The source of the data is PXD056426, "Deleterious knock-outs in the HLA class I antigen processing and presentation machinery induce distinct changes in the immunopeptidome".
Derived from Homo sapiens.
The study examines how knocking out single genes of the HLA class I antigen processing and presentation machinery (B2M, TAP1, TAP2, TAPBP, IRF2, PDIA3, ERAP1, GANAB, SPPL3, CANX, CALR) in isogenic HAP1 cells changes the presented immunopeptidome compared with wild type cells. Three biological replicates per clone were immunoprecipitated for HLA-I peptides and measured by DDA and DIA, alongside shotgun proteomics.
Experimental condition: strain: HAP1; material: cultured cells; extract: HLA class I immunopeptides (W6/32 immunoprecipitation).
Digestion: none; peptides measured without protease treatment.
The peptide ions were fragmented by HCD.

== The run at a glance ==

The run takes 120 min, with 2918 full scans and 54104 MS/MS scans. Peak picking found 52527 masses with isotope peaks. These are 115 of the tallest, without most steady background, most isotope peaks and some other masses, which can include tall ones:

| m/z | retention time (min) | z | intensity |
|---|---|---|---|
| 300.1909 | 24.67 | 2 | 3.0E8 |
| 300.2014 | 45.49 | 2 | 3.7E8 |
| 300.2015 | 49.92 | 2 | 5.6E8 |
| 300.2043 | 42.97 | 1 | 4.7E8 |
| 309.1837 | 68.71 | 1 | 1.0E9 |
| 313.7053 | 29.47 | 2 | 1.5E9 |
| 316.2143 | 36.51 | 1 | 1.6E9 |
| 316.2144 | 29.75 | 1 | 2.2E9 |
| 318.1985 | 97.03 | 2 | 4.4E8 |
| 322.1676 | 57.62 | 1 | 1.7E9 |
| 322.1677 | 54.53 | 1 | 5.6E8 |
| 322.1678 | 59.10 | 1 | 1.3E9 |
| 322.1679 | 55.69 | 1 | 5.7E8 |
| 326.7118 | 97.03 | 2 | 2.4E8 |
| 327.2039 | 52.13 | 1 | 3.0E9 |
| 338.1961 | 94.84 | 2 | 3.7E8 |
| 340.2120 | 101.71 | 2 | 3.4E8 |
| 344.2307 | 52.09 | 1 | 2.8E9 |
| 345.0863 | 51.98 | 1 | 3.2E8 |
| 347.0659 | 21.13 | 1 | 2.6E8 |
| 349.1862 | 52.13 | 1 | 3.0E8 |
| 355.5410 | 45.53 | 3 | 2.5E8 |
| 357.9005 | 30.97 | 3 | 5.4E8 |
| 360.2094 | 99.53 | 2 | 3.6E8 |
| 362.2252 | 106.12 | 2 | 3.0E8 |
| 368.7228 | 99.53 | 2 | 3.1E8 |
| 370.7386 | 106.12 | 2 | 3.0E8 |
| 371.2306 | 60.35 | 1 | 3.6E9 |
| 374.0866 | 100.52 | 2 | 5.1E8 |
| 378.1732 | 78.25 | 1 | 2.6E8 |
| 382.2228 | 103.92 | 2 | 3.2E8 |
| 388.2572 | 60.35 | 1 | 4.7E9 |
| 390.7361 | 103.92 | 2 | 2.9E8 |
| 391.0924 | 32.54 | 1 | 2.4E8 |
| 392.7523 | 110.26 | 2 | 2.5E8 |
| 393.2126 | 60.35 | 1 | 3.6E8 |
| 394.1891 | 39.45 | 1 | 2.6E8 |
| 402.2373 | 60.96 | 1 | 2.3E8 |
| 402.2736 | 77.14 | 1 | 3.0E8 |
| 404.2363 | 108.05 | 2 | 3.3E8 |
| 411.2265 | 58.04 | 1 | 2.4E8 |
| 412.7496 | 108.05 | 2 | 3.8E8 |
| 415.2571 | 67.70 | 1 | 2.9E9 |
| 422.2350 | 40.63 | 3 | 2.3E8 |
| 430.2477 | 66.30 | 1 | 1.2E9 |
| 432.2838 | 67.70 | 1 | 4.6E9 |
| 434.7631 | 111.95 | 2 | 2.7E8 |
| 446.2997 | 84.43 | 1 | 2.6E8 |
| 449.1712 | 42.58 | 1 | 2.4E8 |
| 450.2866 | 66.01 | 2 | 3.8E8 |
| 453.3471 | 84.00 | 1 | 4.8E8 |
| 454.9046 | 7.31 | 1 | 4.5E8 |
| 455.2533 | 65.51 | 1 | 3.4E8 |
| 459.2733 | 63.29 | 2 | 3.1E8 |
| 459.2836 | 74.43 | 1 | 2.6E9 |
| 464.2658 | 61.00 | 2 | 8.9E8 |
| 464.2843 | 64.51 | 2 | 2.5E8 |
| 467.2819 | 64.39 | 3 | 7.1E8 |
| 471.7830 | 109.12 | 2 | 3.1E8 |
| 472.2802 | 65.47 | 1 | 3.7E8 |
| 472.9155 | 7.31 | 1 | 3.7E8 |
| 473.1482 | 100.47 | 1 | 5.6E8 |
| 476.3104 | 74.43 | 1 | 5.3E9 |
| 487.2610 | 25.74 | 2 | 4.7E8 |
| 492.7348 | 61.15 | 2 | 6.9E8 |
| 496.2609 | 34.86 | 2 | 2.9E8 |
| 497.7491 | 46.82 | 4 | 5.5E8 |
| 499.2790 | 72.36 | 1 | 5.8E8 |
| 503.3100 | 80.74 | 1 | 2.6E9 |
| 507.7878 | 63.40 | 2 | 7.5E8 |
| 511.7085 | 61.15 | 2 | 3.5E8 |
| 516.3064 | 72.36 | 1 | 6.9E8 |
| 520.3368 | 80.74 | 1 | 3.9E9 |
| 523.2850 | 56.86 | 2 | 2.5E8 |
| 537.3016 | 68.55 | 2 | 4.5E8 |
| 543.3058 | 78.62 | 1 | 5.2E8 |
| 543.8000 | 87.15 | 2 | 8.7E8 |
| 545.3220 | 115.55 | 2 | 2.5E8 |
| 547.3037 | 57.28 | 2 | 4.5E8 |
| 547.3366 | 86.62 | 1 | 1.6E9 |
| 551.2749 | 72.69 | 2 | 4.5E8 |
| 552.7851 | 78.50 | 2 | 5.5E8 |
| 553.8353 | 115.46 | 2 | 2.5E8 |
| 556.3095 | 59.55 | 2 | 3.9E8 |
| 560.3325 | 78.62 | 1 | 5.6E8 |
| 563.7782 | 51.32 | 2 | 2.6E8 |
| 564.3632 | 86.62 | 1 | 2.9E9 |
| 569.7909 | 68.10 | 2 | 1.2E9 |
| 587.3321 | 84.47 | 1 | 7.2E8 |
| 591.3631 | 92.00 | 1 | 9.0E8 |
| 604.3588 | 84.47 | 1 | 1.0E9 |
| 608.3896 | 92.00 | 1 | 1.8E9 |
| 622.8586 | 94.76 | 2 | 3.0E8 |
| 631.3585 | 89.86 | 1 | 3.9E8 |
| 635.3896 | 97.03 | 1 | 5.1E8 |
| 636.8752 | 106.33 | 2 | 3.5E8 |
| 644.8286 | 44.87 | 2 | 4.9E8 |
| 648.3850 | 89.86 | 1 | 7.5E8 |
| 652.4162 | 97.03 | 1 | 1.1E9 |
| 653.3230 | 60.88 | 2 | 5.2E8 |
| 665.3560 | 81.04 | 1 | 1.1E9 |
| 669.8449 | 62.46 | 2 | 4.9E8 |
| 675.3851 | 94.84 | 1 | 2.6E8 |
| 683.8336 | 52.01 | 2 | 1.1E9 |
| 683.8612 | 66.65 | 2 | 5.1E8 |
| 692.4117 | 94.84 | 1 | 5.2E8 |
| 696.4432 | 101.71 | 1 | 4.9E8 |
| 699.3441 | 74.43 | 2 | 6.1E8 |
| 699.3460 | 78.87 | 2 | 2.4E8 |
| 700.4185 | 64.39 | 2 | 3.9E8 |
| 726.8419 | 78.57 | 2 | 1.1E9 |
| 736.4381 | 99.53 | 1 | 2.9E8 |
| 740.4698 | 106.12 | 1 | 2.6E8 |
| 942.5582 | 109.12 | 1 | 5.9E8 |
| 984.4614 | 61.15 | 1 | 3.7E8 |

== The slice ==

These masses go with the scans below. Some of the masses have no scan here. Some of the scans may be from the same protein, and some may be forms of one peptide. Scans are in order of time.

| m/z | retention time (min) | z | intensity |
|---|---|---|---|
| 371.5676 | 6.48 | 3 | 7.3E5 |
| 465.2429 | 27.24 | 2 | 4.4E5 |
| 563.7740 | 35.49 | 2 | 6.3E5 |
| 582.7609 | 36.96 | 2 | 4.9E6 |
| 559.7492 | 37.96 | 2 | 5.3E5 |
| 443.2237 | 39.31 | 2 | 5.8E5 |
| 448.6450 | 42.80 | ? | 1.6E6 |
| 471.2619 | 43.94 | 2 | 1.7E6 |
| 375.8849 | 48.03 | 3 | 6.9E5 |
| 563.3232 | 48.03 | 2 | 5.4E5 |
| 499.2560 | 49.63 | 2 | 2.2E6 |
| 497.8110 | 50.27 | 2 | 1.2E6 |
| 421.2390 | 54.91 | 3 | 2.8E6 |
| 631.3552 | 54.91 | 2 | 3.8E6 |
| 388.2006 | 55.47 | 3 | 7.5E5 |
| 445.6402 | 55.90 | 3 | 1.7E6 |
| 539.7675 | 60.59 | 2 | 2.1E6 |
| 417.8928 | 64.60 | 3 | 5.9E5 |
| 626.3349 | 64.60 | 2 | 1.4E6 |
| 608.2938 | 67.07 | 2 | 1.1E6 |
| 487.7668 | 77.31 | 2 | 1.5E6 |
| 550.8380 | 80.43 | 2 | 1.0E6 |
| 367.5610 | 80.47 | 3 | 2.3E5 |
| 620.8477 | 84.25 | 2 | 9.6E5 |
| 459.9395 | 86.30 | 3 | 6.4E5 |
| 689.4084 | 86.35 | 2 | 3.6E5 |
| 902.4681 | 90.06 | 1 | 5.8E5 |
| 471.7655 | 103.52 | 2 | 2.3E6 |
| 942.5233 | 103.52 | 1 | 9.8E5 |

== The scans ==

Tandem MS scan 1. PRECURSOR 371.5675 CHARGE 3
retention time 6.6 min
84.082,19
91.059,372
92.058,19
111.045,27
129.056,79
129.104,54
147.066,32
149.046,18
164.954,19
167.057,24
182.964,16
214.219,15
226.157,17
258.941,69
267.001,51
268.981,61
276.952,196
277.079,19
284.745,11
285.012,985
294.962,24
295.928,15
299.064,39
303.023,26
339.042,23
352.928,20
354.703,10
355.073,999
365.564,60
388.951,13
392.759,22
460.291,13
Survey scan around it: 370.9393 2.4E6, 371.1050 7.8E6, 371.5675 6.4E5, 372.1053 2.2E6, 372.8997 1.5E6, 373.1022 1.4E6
Top hit: no peptide assigned

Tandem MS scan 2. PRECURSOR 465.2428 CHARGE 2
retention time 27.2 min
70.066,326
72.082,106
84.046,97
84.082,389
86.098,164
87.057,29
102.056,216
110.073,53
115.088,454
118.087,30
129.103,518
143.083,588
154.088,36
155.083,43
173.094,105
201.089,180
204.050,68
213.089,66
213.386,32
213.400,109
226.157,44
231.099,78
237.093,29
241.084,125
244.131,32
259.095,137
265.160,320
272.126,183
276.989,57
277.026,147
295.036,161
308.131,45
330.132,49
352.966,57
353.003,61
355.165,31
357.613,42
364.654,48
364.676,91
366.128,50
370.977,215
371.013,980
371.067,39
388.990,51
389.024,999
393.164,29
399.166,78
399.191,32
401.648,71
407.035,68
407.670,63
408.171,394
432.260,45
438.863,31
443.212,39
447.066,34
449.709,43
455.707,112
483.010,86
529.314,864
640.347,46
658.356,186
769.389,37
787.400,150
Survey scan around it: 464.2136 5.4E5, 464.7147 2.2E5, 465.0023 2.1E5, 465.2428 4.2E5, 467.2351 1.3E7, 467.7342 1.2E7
Top hit: AAEEPSRAV (0.99)
Protein: Microtubule-associated protein 1B (MAP1B, P46821)
Marked peaks:
70.066,imm. P
72.082,imm. V
84.046,imm. E-H2O
102.056,imm. E
115.088,a(2)
118.087,y(1)
143.083,b(2)
244.131,a(3)
265.160,y(5)^2
272.126,b(3)
330.132,internal-AEE
432.260,y(4)
529.314,y(5)
640.347,y(6)-H2O
658.356,y(6)
769.389,y(7)-H2O
787.400,y(7)

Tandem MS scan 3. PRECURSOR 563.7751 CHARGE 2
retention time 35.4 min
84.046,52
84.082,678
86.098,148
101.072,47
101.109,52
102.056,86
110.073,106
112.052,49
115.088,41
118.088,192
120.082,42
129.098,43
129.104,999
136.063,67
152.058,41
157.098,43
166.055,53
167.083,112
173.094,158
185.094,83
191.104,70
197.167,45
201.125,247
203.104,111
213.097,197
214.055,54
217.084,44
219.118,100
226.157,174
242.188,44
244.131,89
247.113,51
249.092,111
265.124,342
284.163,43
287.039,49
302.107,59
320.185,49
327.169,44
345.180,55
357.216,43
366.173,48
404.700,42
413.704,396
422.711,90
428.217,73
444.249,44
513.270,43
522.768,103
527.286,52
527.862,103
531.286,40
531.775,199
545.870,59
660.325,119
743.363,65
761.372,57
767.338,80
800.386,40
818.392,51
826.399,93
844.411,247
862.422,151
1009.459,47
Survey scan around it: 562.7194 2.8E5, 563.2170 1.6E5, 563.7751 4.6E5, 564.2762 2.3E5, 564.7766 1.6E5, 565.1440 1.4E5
Top hit: KLDSSETTM[+15.9949]V (0.99)
Protein: SUMO-activating enzyme subunit 1 (SAE1, Q9UBE0)
Marked peaks:
84.046,imm. E-H2O
84.082,imm. K-NH3
86.098,imm. L/I
101.109,a(1)
102.056,imm. E
118.088,y(1)
201.125,y(2)-CH4SO
242.188,b(2)
247.113,y(2)-H2O
265.124,y(2)
357.216,b(3)
366.173,y(3)
422.711,b(8)-H2O^2
444.249,b(4)
513.270,b(5)-H2O
531.286,b(5)
531.775,precursor-CH4SO^2
660.325,b(6)
743.363,b(7)-H2O
761.372,b(7)
844.411,b(8)-H2O
862.422,b(8)
1009.459,b(9)

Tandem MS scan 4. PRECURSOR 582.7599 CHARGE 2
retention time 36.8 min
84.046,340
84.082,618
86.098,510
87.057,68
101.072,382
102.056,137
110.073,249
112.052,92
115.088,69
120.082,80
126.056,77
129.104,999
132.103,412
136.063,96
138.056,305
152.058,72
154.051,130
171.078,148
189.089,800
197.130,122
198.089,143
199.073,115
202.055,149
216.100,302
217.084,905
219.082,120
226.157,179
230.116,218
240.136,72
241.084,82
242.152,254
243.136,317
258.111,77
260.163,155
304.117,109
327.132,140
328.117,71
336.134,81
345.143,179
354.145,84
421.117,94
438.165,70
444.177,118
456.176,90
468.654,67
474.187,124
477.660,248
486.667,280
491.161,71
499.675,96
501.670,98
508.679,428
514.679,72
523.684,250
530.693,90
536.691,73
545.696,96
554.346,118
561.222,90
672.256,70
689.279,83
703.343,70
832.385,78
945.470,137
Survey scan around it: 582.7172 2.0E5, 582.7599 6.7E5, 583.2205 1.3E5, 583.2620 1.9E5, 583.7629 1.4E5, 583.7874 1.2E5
Top hit: SESQEENTQL (0.99)
Protein: 1-phosphatidylinositol 4,5-bisphosphate phosphodiesterase beta-3 (PLCB3, Q01970)
Marked peaks:
84.046,imm. E-H2O
86.098,imm. L/I
87.057,imm. N
101.072,imm. Q
102.056,imm. E
132.103,y(1)
189.089,a(2)
199.073,b(2)-H2O
217.084,b(2)
242.152,y(2)-H2O
243.136,y(2)-NH3
260.163,y(2)
304.117,b(3)
327.132,internal-ESQ-H2O
345.143,internal-ESQ
474.187,internal-ESQE
561.222,b(5)
672.256,b(6)-H2O

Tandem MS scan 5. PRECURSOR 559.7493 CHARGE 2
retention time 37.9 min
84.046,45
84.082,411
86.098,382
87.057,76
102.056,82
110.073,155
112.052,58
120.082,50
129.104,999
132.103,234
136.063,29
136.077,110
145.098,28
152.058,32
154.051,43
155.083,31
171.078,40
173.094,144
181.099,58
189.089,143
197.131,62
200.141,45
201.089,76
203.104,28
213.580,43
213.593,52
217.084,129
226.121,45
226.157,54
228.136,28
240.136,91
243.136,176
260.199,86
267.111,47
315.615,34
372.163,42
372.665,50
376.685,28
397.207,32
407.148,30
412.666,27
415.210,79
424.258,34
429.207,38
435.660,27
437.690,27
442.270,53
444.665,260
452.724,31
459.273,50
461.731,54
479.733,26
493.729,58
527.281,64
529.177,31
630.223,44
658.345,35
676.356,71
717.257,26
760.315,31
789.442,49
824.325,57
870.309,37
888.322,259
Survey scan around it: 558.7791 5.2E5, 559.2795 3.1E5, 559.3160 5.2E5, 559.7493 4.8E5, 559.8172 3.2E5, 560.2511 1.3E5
Top hit: HEM[+15.9949]DTSNGVL (0.99)
Protein: Coronin-1C (CORO1C, Q9ULV4)
Marked peaks:
84.046,imm. E-H2O
86.098,imm. L/I
87.057,imm. N
102.056,imm. E
110.073,imm. H
132.103,y(1)
267.111,b(2)
315.615,b(5)^2
407.148,b(7)-H2O^2
435.660,b(8)-H2O^2
444.665,b(8)^2
529.177,b(4)
630.223,b(5)
717.257,b(6)
824.325,b(8)-CH4SO
870.309,b(8)-H2O
888.322,b(8)

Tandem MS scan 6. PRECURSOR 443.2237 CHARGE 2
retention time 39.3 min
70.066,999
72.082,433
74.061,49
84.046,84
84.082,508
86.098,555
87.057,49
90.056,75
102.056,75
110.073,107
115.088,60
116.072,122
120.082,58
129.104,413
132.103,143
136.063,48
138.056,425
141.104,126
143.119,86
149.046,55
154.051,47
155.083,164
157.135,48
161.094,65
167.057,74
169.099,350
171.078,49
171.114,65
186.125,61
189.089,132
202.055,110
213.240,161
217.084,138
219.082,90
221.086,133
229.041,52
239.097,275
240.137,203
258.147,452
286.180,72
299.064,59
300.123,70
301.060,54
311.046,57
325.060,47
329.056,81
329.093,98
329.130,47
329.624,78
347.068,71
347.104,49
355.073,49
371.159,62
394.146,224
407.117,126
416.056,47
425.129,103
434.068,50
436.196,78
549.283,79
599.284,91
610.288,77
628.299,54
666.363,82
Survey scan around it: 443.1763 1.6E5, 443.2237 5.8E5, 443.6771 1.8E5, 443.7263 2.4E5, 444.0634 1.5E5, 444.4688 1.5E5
Top hit: SETAPAAPAA (0.90)
Protein: Histone H1.2 (H1-2, P16403) (or a close relative)
Marked peaks:
70.066,imm. P
74.061,imm. T
84.046,imm. E-H2O
90.056,y(1)
102.056,imm. E
161.094,y(2)
189.089,a(2)
217.084,b(2)
240.137,y(3)-H2O
258.147,y(3)
300.123,b(3)-H2O
371.159,b(4)-H2O
610.288,b(7)-H2O
628.299,b(7)

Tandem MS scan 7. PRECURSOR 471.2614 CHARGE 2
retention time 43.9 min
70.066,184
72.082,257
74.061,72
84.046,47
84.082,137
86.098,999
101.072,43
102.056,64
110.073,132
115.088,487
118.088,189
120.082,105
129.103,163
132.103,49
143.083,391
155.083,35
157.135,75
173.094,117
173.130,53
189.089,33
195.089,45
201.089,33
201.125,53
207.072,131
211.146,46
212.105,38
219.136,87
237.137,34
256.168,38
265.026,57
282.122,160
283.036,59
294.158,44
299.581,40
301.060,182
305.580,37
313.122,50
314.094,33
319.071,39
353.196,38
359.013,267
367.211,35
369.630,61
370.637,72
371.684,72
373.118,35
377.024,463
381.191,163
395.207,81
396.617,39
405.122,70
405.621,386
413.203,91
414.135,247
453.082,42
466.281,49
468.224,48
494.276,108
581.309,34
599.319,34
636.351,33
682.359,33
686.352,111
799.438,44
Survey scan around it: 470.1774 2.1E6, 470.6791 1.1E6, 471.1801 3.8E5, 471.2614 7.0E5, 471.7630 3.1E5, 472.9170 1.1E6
Top hit: AALSGHVSTV (0.99)
Protein: Inversin (INVS, Q9Y283)
Marked peaks:
72.082,imm. V
74.061,imm. T
86.098,imm. L/I
110.073,imm. H
115.088,a(2)
118.088,y(1)
143.083,b(2)
201.125,y(2)-H2O
219.136,y(2)
256.168,b(3)
282.122,internal-SGH
294.158,internal-GHV
381.191,internal-SGHV
395.207,internal-LSGH
581.309,y(6)-H2O
599.319,y(6)
636.351,b(7)
686.352,y(7)
799.438,y(8)

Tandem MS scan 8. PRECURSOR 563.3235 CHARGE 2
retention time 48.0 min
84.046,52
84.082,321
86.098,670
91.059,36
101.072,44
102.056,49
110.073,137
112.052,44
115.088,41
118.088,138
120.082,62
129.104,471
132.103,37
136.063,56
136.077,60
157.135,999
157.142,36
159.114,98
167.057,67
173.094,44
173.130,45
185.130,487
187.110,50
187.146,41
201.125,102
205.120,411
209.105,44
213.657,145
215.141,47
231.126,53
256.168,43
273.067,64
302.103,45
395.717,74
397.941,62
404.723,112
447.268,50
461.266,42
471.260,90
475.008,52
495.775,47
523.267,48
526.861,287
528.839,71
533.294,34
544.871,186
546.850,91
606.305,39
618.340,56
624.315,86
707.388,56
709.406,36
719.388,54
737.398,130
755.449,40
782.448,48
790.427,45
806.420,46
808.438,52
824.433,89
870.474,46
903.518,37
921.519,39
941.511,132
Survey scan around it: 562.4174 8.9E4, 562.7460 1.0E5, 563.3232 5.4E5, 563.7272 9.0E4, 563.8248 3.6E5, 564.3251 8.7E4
Top hit: ALADKHATLSV (0.99)
Protein: Metastasis-associated protein MTA1 (MTA1, Q13330)
Marked peaks:
84.082,imm. K-NH3
86.098,imm. L/I
110.073,imm. H
118.088,y(1)
157.135,a(2)
173.094,internal-AT
173.130,internal-LS-CO
185.130,b(2)
187.110,y(2)-H2O
187.146,internal-TL-CO
201.125,internal-LS
205.120,y(2)
209.105,internal-HA
215.141,internal-TL
256.168,b(3)
395.717,b(8)-H2O^2
404.723,b(8)^2
461.266,b(9)^2
471.260,y(9)^2
495.775,b(10)-H2O^2
618.340,b(6)-H2O
707.388,b(7)
755.449,y(7)
790.427,b(8)-H2O
808.438,b(8)
870.474,y(8)
903.518,b(9)-H2O
921.519,b(9)
941.511,y(9)

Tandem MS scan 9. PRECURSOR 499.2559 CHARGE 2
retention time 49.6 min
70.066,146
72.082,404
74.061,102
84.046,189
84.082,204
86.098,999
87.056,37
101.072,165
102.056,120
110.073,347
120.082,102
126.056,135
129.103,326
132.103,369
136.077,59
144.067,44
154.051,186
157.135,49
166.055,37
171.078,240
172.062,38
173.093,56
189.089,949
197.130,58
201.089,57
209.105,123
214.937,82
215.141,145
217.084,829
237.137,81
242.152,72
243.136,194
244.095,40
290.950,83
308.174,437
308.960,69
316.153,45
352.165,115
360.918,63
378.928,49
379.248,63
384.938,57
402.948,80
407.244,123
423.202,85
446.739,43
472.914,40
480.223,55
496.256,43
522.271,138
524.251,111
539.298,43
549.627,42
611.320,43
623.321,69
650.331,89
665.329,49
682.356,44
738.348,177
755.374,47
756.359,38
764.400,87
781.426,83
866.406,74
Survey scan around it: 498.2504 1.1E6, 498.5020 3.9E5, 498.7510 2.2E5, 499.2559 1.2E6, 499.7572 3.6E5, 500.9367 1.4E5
Top hit: SEVAHVDQL (0.99)
Protein: Histone-lysine N-methyltransferase SETDB1 (SETDB1, Q15047)
Marked peaks:
72.082,imm. V
84.046,imm. E-H2O
86.098,imm. L/I
101.072,imm. Q
102.056,imm. E
110.073,imm. H
132.103,y(1)
189.089,a(2)
209.105,internal-AH
217.084,b(2)
237.137,internal-HV
242.152,y(2)-H2O
243.136,y(2)-NH3
244.095,internal-DQ
308.174,internal-VAH
316.153,b(3)
352.165,internal-HVD
407.244,internal-VAHV
423.202,internal-AHVD
480.223,internal-HVDQ
496.256,a(5)
524.251,b(5)
611.320,y(5)
623.321,b(6)
665.329,y(6)-NH3
682.356,y(6)
738.348,b(7)
764.400,y(7)-NH3
781.426,y(7)
866.406,b(8)

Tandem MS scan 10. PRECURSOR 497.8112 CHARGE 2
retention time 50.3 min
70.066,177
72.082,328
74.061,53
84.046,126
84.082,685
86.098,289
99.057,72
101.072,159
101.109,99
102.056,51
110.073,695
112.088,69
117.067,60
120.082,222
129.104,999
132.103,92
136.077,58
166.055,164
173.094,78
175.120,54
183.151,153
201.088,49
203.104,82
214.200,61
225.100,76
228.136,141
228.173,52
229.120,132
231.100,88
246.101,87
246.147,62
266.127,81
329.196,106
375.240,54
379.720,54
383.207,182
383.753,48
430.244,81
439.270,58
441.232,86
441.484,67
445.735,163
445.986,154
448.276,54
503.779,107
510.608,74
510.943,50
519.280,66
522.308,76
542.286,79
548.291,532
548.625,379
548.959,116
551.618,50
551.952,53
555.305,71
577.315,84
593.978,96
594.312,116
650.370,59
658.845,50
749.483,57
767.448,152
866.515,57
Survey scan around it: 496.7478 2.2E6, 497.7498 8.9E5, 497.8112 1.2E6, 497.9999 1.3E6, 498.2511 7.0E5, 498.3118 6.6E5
Top hit: KVASLLHQV (0.99)
Protein: TNFAIP3-interacting protein 2 (TNIP2, Q8NFZ5)
Marked peaks:
72.082,imm. V
84.046,imm. Q-NH3
84.082,imm. K-NH3
86.098,imm. L/I
101.072,imm. Q
101.109,a(1)
110.073,imm. H
228.136,y(2)-H2O
228.173,b(2)
229.120,y(2)-NH3
246.147,y(2)
375.240,b(7)^2
383.207,y(3)
439.270,b(8)^2
767.448,y(7)
866.515,y(8)

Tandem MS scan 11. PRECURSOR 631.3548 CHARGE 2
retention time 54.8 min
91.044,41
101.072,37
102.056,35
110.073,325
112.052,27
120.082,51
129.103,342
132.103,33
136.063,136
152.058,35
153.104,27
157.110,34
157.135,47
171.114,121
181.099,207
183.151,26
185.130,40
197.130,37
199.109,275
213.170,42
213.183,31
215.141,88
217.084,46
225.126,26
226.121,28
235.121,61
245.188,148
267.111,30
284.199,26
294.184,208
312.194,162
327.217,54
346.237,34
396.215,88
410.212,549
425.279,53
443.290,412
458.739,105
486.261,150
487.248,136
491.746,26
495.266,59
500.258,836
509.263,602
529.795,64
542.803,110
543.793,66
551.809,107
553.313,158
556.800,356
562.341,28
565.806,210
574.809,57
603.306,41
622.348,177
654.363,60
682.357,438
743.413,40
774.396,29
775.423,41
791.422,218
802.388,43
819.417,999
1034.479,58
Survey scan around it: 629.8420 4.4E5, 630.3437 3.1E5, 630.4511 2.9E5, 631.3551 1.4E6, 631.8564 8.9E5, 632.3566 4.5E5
Top hit: RVAPEEHPTLL (0.99)
Protein: Actin, alpha skeletal muscle (ACTA1, P68133) (or a close relative)
Marked peaks:
102.056,imm. E
110.073,imm. H
132.103,y(1)
171.114,internal-VA
181.099,internal-PT-H2O
197.130,internal-TL-H2O
199.109,internal-PT
215.141,internal-TL
235.121,internal-HP
245.188,y(2)
267.111,internal-EH
294.184,internal-PTL-H2O
312.194,internal-PTL
327.217,b(3)
346.237,y(3)
410.212,b(7)^2
425.279,y(4)-H2O
443.290,y(4)
458.739,b(8)^2
500.258,b(9)-H2O^2
509.263,b(9)^2
553.313,b(5)
556.800,b(10)-H2O^2
562.341,y(5)-H2O
565.806,b(10)^2
622.348,precursor-H2O^2
654.363,a(6)
682.357,b(6)
791.422,a(7)
802.388,b(7)-NH3
819.417,b(7)

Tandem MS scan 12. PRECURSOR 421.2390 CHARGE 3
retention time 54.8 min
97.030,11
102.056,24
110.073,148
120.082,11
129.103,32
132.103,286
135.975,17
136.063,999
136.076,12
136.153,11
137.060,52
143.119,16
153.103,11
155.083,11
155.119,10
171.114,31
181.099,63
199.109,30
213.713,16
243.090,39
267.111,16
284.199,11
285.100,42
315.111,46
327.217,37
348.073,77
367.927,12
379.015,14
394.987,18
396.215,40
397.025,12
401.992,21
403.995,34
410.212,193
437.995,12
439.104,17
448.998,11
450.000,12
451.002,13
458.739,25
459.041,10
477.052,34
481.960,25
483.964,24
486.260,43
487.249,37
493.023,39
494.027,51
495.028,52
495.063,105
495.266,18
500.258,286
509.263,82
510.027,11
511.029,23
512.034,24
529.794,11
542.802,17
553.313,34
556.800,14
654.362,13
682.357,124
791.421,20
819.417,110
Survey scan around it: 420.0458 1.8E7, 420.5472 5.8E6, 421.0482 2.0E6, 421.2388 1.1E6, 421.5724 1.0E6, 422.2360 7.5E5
The same neutral mass as scan 11, at another charge and at about the same time. Recurring here: scan 11's b(3), b(5), b(6), b(7), b(7)^2, b(8)^2, b(9)^2 and y(1).
Top hit: RVAPEEHPTLL (0.99)
Protein: Actin, alpha skeletal muscle (ACTA1, P68133) (or a close relative)
Marked peaks:
102.056,imm. E
110.073,imm. H
120.082,b(2)-NH3^2
132.103,y(1)
327.217,b(3)
410.212,b(7)^2
458.739,b(8)^2
500.258,b(9)-H2O^2
509.263,b(9)^2
553.313,b(5)
556.800,b(10)-H2O^2
654.362,a(6)
682.357,b(6)
791.421,a(7)
819.417,b(7)

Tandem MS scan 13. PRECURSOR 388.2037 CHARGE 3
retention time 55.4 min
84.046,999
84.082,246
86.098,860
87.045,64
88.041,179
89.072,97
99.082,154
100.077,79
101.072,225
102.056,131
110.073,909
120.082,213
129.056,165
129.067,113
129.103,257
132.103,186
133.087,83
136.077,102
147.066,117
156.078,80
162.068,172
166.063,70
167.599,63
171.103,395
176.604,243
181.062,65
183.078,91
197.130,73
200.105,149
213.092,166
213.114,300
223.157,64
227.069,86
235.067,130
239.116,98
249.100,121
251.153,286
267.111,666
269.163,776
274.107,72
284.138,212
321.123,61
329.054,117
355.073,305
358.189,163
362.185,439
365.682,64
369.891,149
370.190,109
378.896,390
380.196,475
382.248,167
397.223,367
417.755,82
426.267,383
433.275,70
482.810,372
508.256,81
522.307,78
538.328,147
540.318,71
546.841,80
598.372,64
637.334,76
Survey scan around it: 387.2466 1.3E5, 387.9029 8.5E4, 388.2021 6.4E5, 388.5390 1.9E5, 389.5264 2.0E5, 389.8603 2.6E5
Top hit: HEIQDGTIHL (0.99)
Protein: Inactive histone-lysine N-methyltransferase 2E (KMT2E, Q8IZD2)
Marked peaks:
84.046,imm. E-H2O
86.098,imm. L/I
88.041,imm. D
101.072,imm. Q
102.056,imm. E
110.073,imm. H
132.103,y(1)
239.116,a(2)
249.100,b(2)-H2O
251.153,y(2)-H2O
267.111,b(2)
269.163,y(2)
274.107,internal-DGT
362.185,b(3)-H2O
380.196,b(3)
382.248,y(3)
508.256,b(4)
522.307,y(5)-H2O
540.318,y(5)
637.334,y(6)-H2O

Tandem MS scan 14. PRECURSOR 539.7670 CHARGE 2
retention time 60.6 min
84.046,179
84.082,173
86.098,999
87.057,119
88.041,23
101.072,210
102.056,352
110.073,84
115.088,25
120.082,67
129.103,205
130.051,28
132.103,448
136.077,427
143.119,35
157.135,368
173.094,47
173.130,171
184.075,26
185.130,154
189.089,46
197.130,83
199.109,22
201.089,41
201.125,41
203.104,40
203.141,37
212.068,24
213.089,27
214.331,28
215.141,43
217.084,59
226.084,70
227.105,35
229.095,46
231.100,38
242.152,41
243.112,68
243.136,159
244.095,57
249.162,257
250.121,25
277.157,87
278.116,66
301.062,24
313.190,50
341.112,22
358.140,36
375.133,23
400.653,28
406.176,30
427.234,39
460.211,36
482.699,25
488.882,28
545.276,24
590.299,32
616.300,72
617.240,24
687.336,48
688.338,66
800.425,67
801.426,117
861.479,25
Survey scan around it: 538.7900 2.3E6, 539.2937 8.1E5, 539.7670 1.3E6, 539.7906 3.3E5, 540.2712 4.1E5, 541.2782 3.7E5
Top hit: ALQNYNNEL (0.99)
Protein: Microtubule nucleation factor SSNA1 (SSNA1, O43805)
Marked peaks:
84.046,imm. E-H2O
86.098,imm. L/I
87.057,imm. N
101.072,imm. Q
102.056,imm. E
132.103,y(1)
136.077,imm. Y
157.135,a(2)
185.130,b(2)
226.084,internal-NE-H2O
229.095,internal-NN
242.152,internal-LQ
243.112,internal-QN
243.136,y(2)-H2O
244.095,internal-NE
250.121,internal-NY-CO
278.116,internal-NY
313.190,b(3)
358.140,internal-NNE
406.176,internal-QNY
427.234,b(4)
590.299,b(5)

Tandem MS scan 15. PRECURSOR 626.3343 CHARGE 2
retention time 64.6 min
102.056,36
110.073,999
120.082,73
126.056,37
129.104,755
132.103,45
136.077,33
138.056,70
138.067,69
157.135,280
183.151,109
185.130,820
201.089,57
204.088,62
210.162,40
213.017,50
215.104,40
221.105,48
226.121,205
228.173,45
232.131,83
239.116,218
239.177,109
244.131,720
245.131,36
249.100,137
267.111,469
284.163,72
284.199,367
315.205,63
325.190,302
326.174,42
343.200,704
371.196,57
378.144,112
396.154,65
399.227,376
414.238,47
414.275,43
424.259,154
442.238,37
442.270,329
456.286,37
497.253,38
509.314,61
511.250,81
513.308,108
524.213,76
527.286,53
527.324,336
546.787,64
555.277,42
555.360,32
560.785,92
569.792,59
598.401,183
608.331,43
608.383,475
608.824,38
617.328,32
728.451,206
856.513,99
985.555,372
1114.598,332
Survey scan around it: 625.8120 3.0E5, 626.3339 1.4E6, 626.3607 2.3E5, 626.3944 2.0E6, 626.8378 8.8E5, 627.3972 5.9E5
Top hit: HEEQPRPFVL (0.99)
Protein: Sorting nexin-25 (SNX25, Q9H3E2)
Marked peaks:
102.056,imm. E
110.073,imm. H
120.082,imm. F
132.103,y(1)
239.116,a(2)
249.100,b(2)-H2O
267.111,b(2)
378.144,b(3)-H2O
396.154,b(3)
511.250,b(8)^2
524.213,b(4)
560.785,b(9)^2
617.328,precursor-H2O^2
728.451,y(6)
856.513,y(7)
985.555,y(8)
1114.598,y(9)

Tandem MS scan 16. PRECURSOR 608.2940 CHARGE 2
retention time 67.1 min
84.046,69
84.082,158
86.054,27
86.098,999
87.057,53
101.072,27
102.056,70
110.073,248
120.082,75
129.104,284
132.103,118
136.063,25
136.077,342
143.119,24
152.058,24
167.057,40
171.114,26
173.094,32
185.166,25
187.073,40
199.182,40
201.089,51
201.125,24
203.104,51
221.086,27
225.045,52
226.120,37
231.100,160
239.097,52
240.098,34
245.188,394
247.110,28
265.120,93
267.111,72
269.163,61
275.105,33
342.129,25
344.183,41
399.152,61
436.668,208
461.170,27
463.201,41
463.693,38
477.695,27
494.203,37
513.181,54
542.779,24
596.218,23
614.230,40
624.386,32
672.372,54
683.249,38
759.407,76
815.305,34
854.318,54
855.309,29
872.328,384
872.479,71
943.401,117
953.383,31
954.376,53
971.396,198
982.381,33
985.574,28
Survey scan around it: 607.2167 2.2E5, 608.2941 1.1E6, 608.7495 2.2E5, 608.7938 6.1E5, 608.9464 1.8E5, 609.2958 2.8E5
Top hit: HEMDTSNGVLL (0.99)
Protein: Coronin-1C (CORO1C, Q9ULV4)
Marked peaks:
84.046,imm. E-H2O
86.098,imm. L/I
87.057,imm. N
102.056,imm. E
110.073,imm. H
132.103,y(1)
245.188,y(2)
267.111,b(2)
342.129,b(6)-H2O^2
399.152,b(7)-H2O^2
436.668,b(8)^2
513.181,b(4)
596.218,b(5)-H2O
614.230,b(5)
683.249,b(6)-H2O
815.305,b(7)
854.318,b(8)-H2O
855.309,b(8)-NH3
872.328,b(8)
943.401,a(9)
953.383,b(9)-H2O
954.376,b(9)-NH3
971.396,b(9)

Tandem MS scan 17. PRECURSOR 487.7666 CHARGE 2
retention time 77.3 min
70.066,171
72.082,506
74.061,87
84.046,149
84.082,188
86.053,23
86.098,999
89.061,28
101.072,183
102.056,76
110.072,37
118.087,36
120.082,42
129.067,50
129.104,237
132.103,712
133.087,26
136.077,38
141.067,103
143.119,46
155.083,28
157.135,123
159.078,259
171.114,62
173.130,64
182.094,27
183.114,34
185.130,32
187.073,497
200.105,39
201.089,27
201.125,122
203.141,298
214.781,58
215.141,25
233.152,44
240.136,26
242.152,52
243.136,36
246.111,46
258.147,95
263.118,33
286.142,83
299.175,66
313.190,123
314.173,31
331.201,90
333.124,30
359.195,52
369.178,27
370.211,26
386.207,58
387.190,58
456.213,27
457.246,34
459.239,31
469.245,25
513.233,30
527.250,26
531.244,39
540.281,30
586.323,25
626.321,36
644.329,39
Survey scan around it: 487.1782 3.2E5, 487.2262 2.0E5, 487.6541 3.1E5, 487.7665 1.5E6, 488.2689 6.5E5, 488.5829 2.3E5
Top hit: GEVTSGLQAL (0.99)
Protein: PAXIP1-associated glutamate-rich protein 1 (PAGR1, Q9BTK6)
Marked peaks:
72.082,imm. V
74.061,imm. T
84.046,imm. E-H2O
86.098,imm. L/I
101.072,imm. Q
102.056,imm. E
132.103,y(1)
143.119,internal-GL-CO
159.078,a(2)
171.114,internal-GL
173.130,internal-VT-CO
183.114,internal-VT-H2O
185.130,y(2)-H2O
187.073,b(2)
200.105,internal-QA
201.125,internal-VT
203.141,y(2)
242.152,internal-LQ
246.111,internal-TSG
258.147,a(3)
286.142,b(3)
299.175,internal-GLQ
313.190,y(3)-H2O
314.173,y(3)-NH3
331.201,y(3)
359.195,a(4)
369.178,b(4)-H2O
370.211,internal-GLQA
386.207,internal-SGLQ
387.190,b(4)
456.213,b(5)-H2O
513.233,b(6)-H2O
531.244,b(6)
626.321,b(7)-H2O
644.329,b(7)

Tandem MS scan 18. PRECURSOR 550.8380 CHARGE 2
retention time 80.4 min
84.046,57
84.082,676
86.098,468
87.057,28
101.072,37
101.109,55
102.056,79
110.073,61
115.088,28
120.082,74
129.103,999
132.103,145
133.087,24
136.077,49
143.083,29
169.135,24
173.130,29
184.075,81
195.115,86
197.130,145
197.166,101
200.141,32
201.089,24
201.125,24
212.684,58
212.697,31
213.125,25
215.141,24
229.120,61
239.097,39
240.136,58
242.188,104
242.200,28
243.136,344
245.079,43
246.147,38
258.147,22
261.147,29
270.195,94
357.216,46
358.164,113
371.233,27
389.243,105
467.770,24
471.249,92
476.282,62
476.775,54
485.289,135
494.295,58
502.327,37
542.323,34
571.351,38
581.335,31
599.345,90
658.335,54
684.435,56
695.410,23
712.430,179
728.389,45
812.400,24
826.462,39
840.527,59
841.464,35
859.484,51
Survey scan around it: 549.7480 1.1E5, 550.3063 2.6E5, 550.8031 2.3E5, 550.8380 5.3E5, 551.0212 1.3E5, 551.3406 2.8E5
Top hit: KLDEILKEI (0.99)
Protein: Coronin-1C (CORO1C, Q9ULV4)
Marked peaks:
84.046,imm. E-H2O
84.082,imm. K-NH3
86.098,imm. L/I
101.109,a(1)
102.056,imm. E
132.103,y(1)
242.188,b(2)
243.136,y(2)-H2O
261.147,y(2)
357.216,b(3)
358.164,internal-LDE
371.233,y(3)-H2O
389.243,y(3)
471.249,internal-LDEI
476.282,b(8)-H2O^2
476.775,b(8)-NH3^2
485.289,b(8)^2
502.327,y(4)
542.323,precursor-NH3^2
571.351,a(5)
581.335,b(5)-H2O
599.345,b(5)
684.435,a(6)
695.410,b(6)-NH3
712.430,b(6)
840.527,b(7)
859.484,y(7)

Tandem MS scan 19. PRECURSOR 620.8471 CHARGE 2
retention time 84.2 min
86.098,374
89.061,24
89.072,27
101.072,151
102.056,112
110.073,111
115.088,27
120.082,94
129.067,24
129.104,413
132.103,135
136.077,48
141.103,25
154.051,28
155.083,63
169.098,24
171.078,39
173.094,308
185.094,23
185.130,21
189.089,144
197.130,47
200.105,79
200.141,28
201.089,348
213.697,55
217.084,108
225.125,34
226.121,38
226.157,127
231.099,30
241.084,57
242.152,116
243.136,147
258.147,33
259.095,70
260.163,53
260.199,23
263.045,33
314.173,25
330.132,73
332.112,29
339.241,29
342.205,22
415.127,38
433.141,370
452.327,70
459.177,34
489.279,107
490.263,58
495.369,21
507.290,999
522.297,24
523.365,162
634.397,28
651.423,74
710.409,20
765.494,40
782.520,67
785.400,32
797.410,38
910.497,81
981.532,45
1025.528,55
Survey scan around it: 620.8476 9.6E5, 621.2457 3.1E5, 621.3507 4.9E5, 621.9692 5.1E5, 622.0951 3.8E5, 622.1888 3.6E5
Top hit: AEEEPKLLAQL (0.99)
Protein: 1-phosphatidylinositol 4,5-bisphosphate phosphodiesterase beta-3 (PLCB3, Q01970)
Marked peaks:
86.098,imm. L/I
101.072,imm. Q
102.056,imm. E
132.103,y(1)
173.094,a(2)
201.089,b(2)
242.152,y(2)-H2O
243.136,y(2)-NH3
260.163,y(2)
314.173,y(3)-NH3
330.132,b(3)
339.241,internal-PKL
452.327,internal-PKLL
459.177,b(4)
523.365,internal-PKLLA
651.423,internal-PKLLAQ
765.494,y(7)-NH3
782.520,y(7)
797.410,b(7)
910.497,b(8)
981.532,b(9)

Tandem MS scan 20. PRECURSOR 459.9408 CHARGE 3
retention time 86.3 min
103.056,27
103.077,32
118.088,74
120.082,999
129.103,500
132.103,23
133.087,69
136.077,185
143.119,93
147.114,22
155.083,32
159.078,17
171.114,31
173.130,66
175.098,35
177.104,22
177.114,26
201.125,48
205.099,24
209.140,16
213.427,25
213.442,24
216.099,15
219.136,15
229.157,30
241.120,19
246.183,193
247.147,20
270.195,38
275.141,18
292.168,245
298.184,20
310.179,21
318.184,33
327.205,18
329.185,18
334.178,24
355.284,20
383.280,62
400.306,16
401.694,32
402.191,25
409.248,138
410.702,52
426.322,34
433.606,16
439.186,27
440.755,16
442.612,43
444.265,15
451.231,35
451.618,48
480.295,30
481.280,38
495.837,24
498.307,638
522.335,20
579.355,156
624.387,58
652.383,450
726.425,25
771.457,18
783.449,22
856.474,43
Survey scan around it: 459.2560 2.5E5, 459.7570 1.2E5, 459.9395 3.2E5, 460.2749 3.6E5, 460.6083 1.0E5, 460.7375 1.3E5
Top hit: RLIDPGFGIYKV (0.99)
Protein: E3 ubiquitin-protein ligase UHRF2 (UHRF2, Q96PU4)
Marked peaks:
118.088,y(1)
120.082,imm. F
136.077,imm. Y
143.119,internal-GI-CO
155.083,internal-PG
171.114,internal-GI
177.104,internal-GF-CO
205.099,internal-GF
229.157,y(2)-NH3
246.183,y(2)
270.195,b(2)
292.168,internal-YK
298.184,b(5)^2
318.184,b(6)-NH3^2
334.178,internal-GIY
355.284,a(3)
383.280,b(3)
409.248,y(3)
440.755,y(8)^2
480.295,b(4)-H2O
481.280,b(4)-NH3
498.307,b(4)
522.335,y(4)
579.355,y(5)
624.387,a(6)
652.383,b(6)
726.425,y(6)
783.449,y(7)
856.474,b(8)

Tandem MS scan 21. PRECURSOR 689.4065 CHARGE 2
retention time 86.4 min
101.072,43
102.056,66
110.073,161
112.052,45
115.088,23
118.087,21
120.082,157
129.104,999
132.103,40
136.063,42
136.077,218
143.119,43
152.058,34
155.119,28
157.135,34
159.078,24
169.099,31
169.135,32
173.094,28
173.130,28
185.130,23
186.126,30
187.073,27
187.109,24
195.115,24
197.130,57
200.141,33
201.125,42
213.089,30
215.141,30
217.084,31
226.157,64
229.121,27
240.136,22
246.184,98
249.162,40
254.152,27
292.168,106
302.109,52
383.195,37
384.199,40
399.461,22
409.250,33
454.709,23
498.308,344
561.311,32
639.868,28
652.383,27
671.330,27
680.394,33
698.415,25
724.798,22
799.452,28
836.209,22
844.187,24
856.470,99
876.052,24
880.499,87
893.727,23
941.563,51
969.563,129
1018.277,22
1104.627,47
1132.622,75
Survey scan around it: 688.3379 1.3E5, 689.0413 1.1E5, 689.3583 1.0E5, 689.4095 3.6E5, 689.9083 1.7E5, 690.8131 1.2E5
The same neutral mass as scan 20, at another charge and at about the same time. The peaks in common include that scan's b(4), b(6), b(8), y(1), y(2) and y(3).
Top hit: RLIDPGFGIYKV (0.99)
Protein: E3 ubiquitin-protein ligase UHRF2 (UHRF2, Q96PU4)
Marked peaks:
118.087,y(1)
120.082,imm. F
136.077,imm. Y
246.184,y(2)
383.195,internal-IDPG
409.250,y(3)
498.308,b(4)
652.383,b(6)
680.394,precursor-H2O^2
799.452,b(7)
856.470,b(8)
880.499,y(8)
941.563,a(9)
969.563,b(9)
1104.627,a(10)
1132.622,b(10)

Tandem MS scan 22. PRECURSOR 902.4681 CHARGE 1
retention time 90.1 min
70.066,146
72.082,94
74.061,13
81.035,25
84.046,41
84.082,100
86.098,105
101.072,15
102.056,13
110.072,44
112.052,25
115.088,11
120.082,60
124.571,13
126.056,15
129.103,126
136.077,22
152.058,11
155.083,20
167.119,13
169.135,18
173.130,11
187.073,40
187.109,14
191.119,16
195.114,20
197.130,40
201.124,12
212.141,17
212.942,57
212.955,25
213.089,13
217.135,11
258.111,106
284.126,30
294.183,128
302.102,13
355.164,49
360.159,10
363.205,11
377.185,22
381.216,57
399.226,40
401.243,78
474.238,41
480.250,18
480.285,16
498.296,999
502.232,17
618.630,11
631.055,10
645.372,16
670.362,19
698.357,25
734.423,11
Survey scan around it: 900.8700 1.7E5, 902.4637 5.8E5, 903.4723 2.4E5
Top hit: GEAFPPVSV (0.99)
Protein: POU domain, class 5, transcription factor 1 (POU5F1, Q01860)
Marked peaks:
70.066,imm. P
72.082,imm. V
84.046,imm. E-H2O
102.056,imm. E
120.082,imm. F
167.119,internal-PP-CO
169.135,internal-PV-CO
187.073,b(2)
187.109,y(2)-H2O
195.114,internal-PP
197.130,internal-PV
258.111,b(3)
294.183,internal-PPV
381.216,internal-PPVS
401.243,y(4)
474.238,a(5)
480.285,y(5)-H2O
498.296,y(5)
502.232,b(5)
645.372,y(6)
670.362,a(7)
698.357,b(7)

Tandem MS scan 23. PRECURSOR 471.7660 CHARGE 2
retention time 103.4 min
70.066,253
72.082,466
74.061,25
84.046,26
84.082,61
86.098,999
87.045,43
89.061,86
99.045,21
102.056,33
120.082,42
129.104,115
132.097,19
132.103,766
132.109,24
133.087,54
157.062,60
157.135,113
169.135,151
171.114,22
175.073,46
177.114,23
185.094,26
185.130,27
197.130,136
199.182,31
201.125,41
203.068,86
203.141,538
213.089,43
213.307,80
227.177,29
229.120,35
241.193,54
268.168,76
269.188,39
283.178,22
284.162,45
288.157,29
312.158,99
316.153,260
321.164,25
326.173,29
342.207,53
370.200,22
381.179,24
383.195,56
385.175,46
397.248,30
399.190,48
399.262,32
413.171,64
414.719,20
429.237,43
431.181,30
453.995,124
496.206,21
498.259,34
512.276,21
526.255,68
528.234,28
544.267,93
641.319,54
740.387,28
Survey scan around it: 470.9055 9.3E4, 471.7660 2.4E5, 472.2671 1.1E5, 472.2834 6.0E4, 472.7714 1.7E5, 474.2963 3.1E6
Top hit: SDIIDPVAL (0.99)
Protein: Telomere-associated protein RIF1 (RIF1, Q5UIP0)
Marked peaks:
70.066,imm. P
72.082,imm. V
86.098,imm. L/I
132.103,y(1)
169.135,internal-PV-CO
171.114,internal-VA
175.073,a(2)
185.094,internal-DP-CO
185.130,y(2)-H2O
197.130,internal-PV
199.182,internal-II-CO
201.125,internal-DI-CO
203.068,b(2)
203.141,y(2)
213.089,internal-DP
227.177,internal-II
229.120,internal-DI
268.168,internal-PVA
288.157,a(3)
312.158,internal-DPV
316.153,b(3)
326.173,internal-IDP
342.207,internal-DII
383.195,internal-DPVA
399.262,y(4)
429.237,b(4)
526.255,b(5)-H2O
544.267,b(5)
641.319,b(6)
740.387,b(7)

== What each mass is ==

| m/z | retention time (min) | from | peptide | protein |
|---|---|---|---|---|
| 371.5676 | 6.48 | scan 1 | unassigned | - |
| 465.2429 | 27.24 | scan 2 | AAEEPSRAV | MAP1B |
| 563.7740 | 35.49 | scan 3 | KLDSSETTM[+15.9949]V | SAE1 |
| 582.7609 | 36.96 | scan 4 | SESQEENTQL | PLCB3 |
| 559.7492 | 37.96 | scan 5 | HEM[+15.9949]DTSNGVL | CORO1C |
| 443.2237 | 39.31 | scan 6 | SETAPAAPAA | H1-2 (or a close relative) |
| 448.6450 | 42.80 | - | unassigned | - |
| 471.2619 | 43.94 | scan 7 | AALSGHVSTV | INVS |
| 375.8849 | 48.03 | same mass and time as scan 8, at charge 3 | ALADKHATLSV | MTA1 |
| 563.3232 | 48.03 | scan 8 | ALADKHATLSV | MTA1 |
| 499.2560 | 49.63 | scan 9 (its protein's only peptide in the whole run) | SEVAHVDQL | SETDB1 (rests on one peptide) |
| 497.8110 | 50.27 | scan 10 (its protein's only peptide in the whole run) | KVASLLHQV | TNIP2 (rests on one peptide) |
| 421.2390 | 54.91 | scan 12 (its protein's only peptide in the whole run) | RVAPEEHPTLL | ACTA1 (or a close relative) (rests on one peptide) |
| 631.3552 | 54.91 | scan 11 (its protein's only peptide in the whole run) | RVAPEEHPTLL | ACTA1 (or a close relative) (rests on one peptide) |
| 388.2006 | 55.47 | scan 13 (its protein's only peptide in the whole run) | HEIQDGTIHL | KMT2E (rests on one peptide) |
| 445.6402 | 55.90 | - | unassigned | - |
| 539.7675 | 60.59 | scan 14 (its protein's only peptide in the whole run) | ALQNYNNEL | SSNA1 (rests on one peptide) |
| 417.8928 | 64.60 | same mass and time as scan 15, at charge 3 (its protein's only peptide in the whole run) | HEEQPRPFVL | SNX25 (rests on one peptide) |
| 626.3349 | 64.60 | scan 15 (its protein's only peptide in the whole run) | HEEQPRPFVL | SNX25 (rests on one peptide) |
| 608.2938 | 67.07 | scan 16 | HEMDTSNGVLL | CORO1C |
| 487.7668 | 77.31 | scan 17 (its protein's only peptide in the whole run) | GEVTSGLQAL | PAGR1 (rests on one peptide) |
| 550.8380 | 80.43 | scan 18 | KLDEILKEI | CORO1C |
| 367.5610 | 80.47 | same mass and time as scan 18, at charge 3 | KLDEILKEI | CORO1C |
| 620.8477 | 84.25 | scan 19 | AEEEPKLLAQL | PLCB3 |
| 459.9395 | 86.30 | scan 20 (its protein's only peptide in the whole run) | RLIDPGFGIYKV | UHRF2 (rests on one peptide) |
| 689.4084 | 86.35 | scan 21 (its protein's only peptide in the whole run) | RLIDPGFGIYKV | UHRF2 (rests on one peptide) |
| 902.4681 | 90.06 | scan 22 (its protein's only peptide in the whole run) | GEAFPPVSV | POU5F1 (rests on one peptide) |
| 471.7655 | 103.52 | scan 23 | SDIIDPVAL | RIF1 |
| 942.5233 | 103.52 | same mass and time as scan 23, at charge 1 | SDIIDPVAL | RIF1 |

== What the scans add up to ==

- Scans 4 and 19: 2 peptides of 1-phosphatidylinositol 4,5-bisphosphate phosphodiesterase beta-3 (PLCB3, Q01970). These scans cover residues 1162-1172 and 1225-1234 of its 1234 residues.
- Scans 5, 16 and 18: 3 peptides of Coronin-1C (CORO1C, Q9ULV4). These scans cover residues 260-270 and 440-448 of its 474 residues.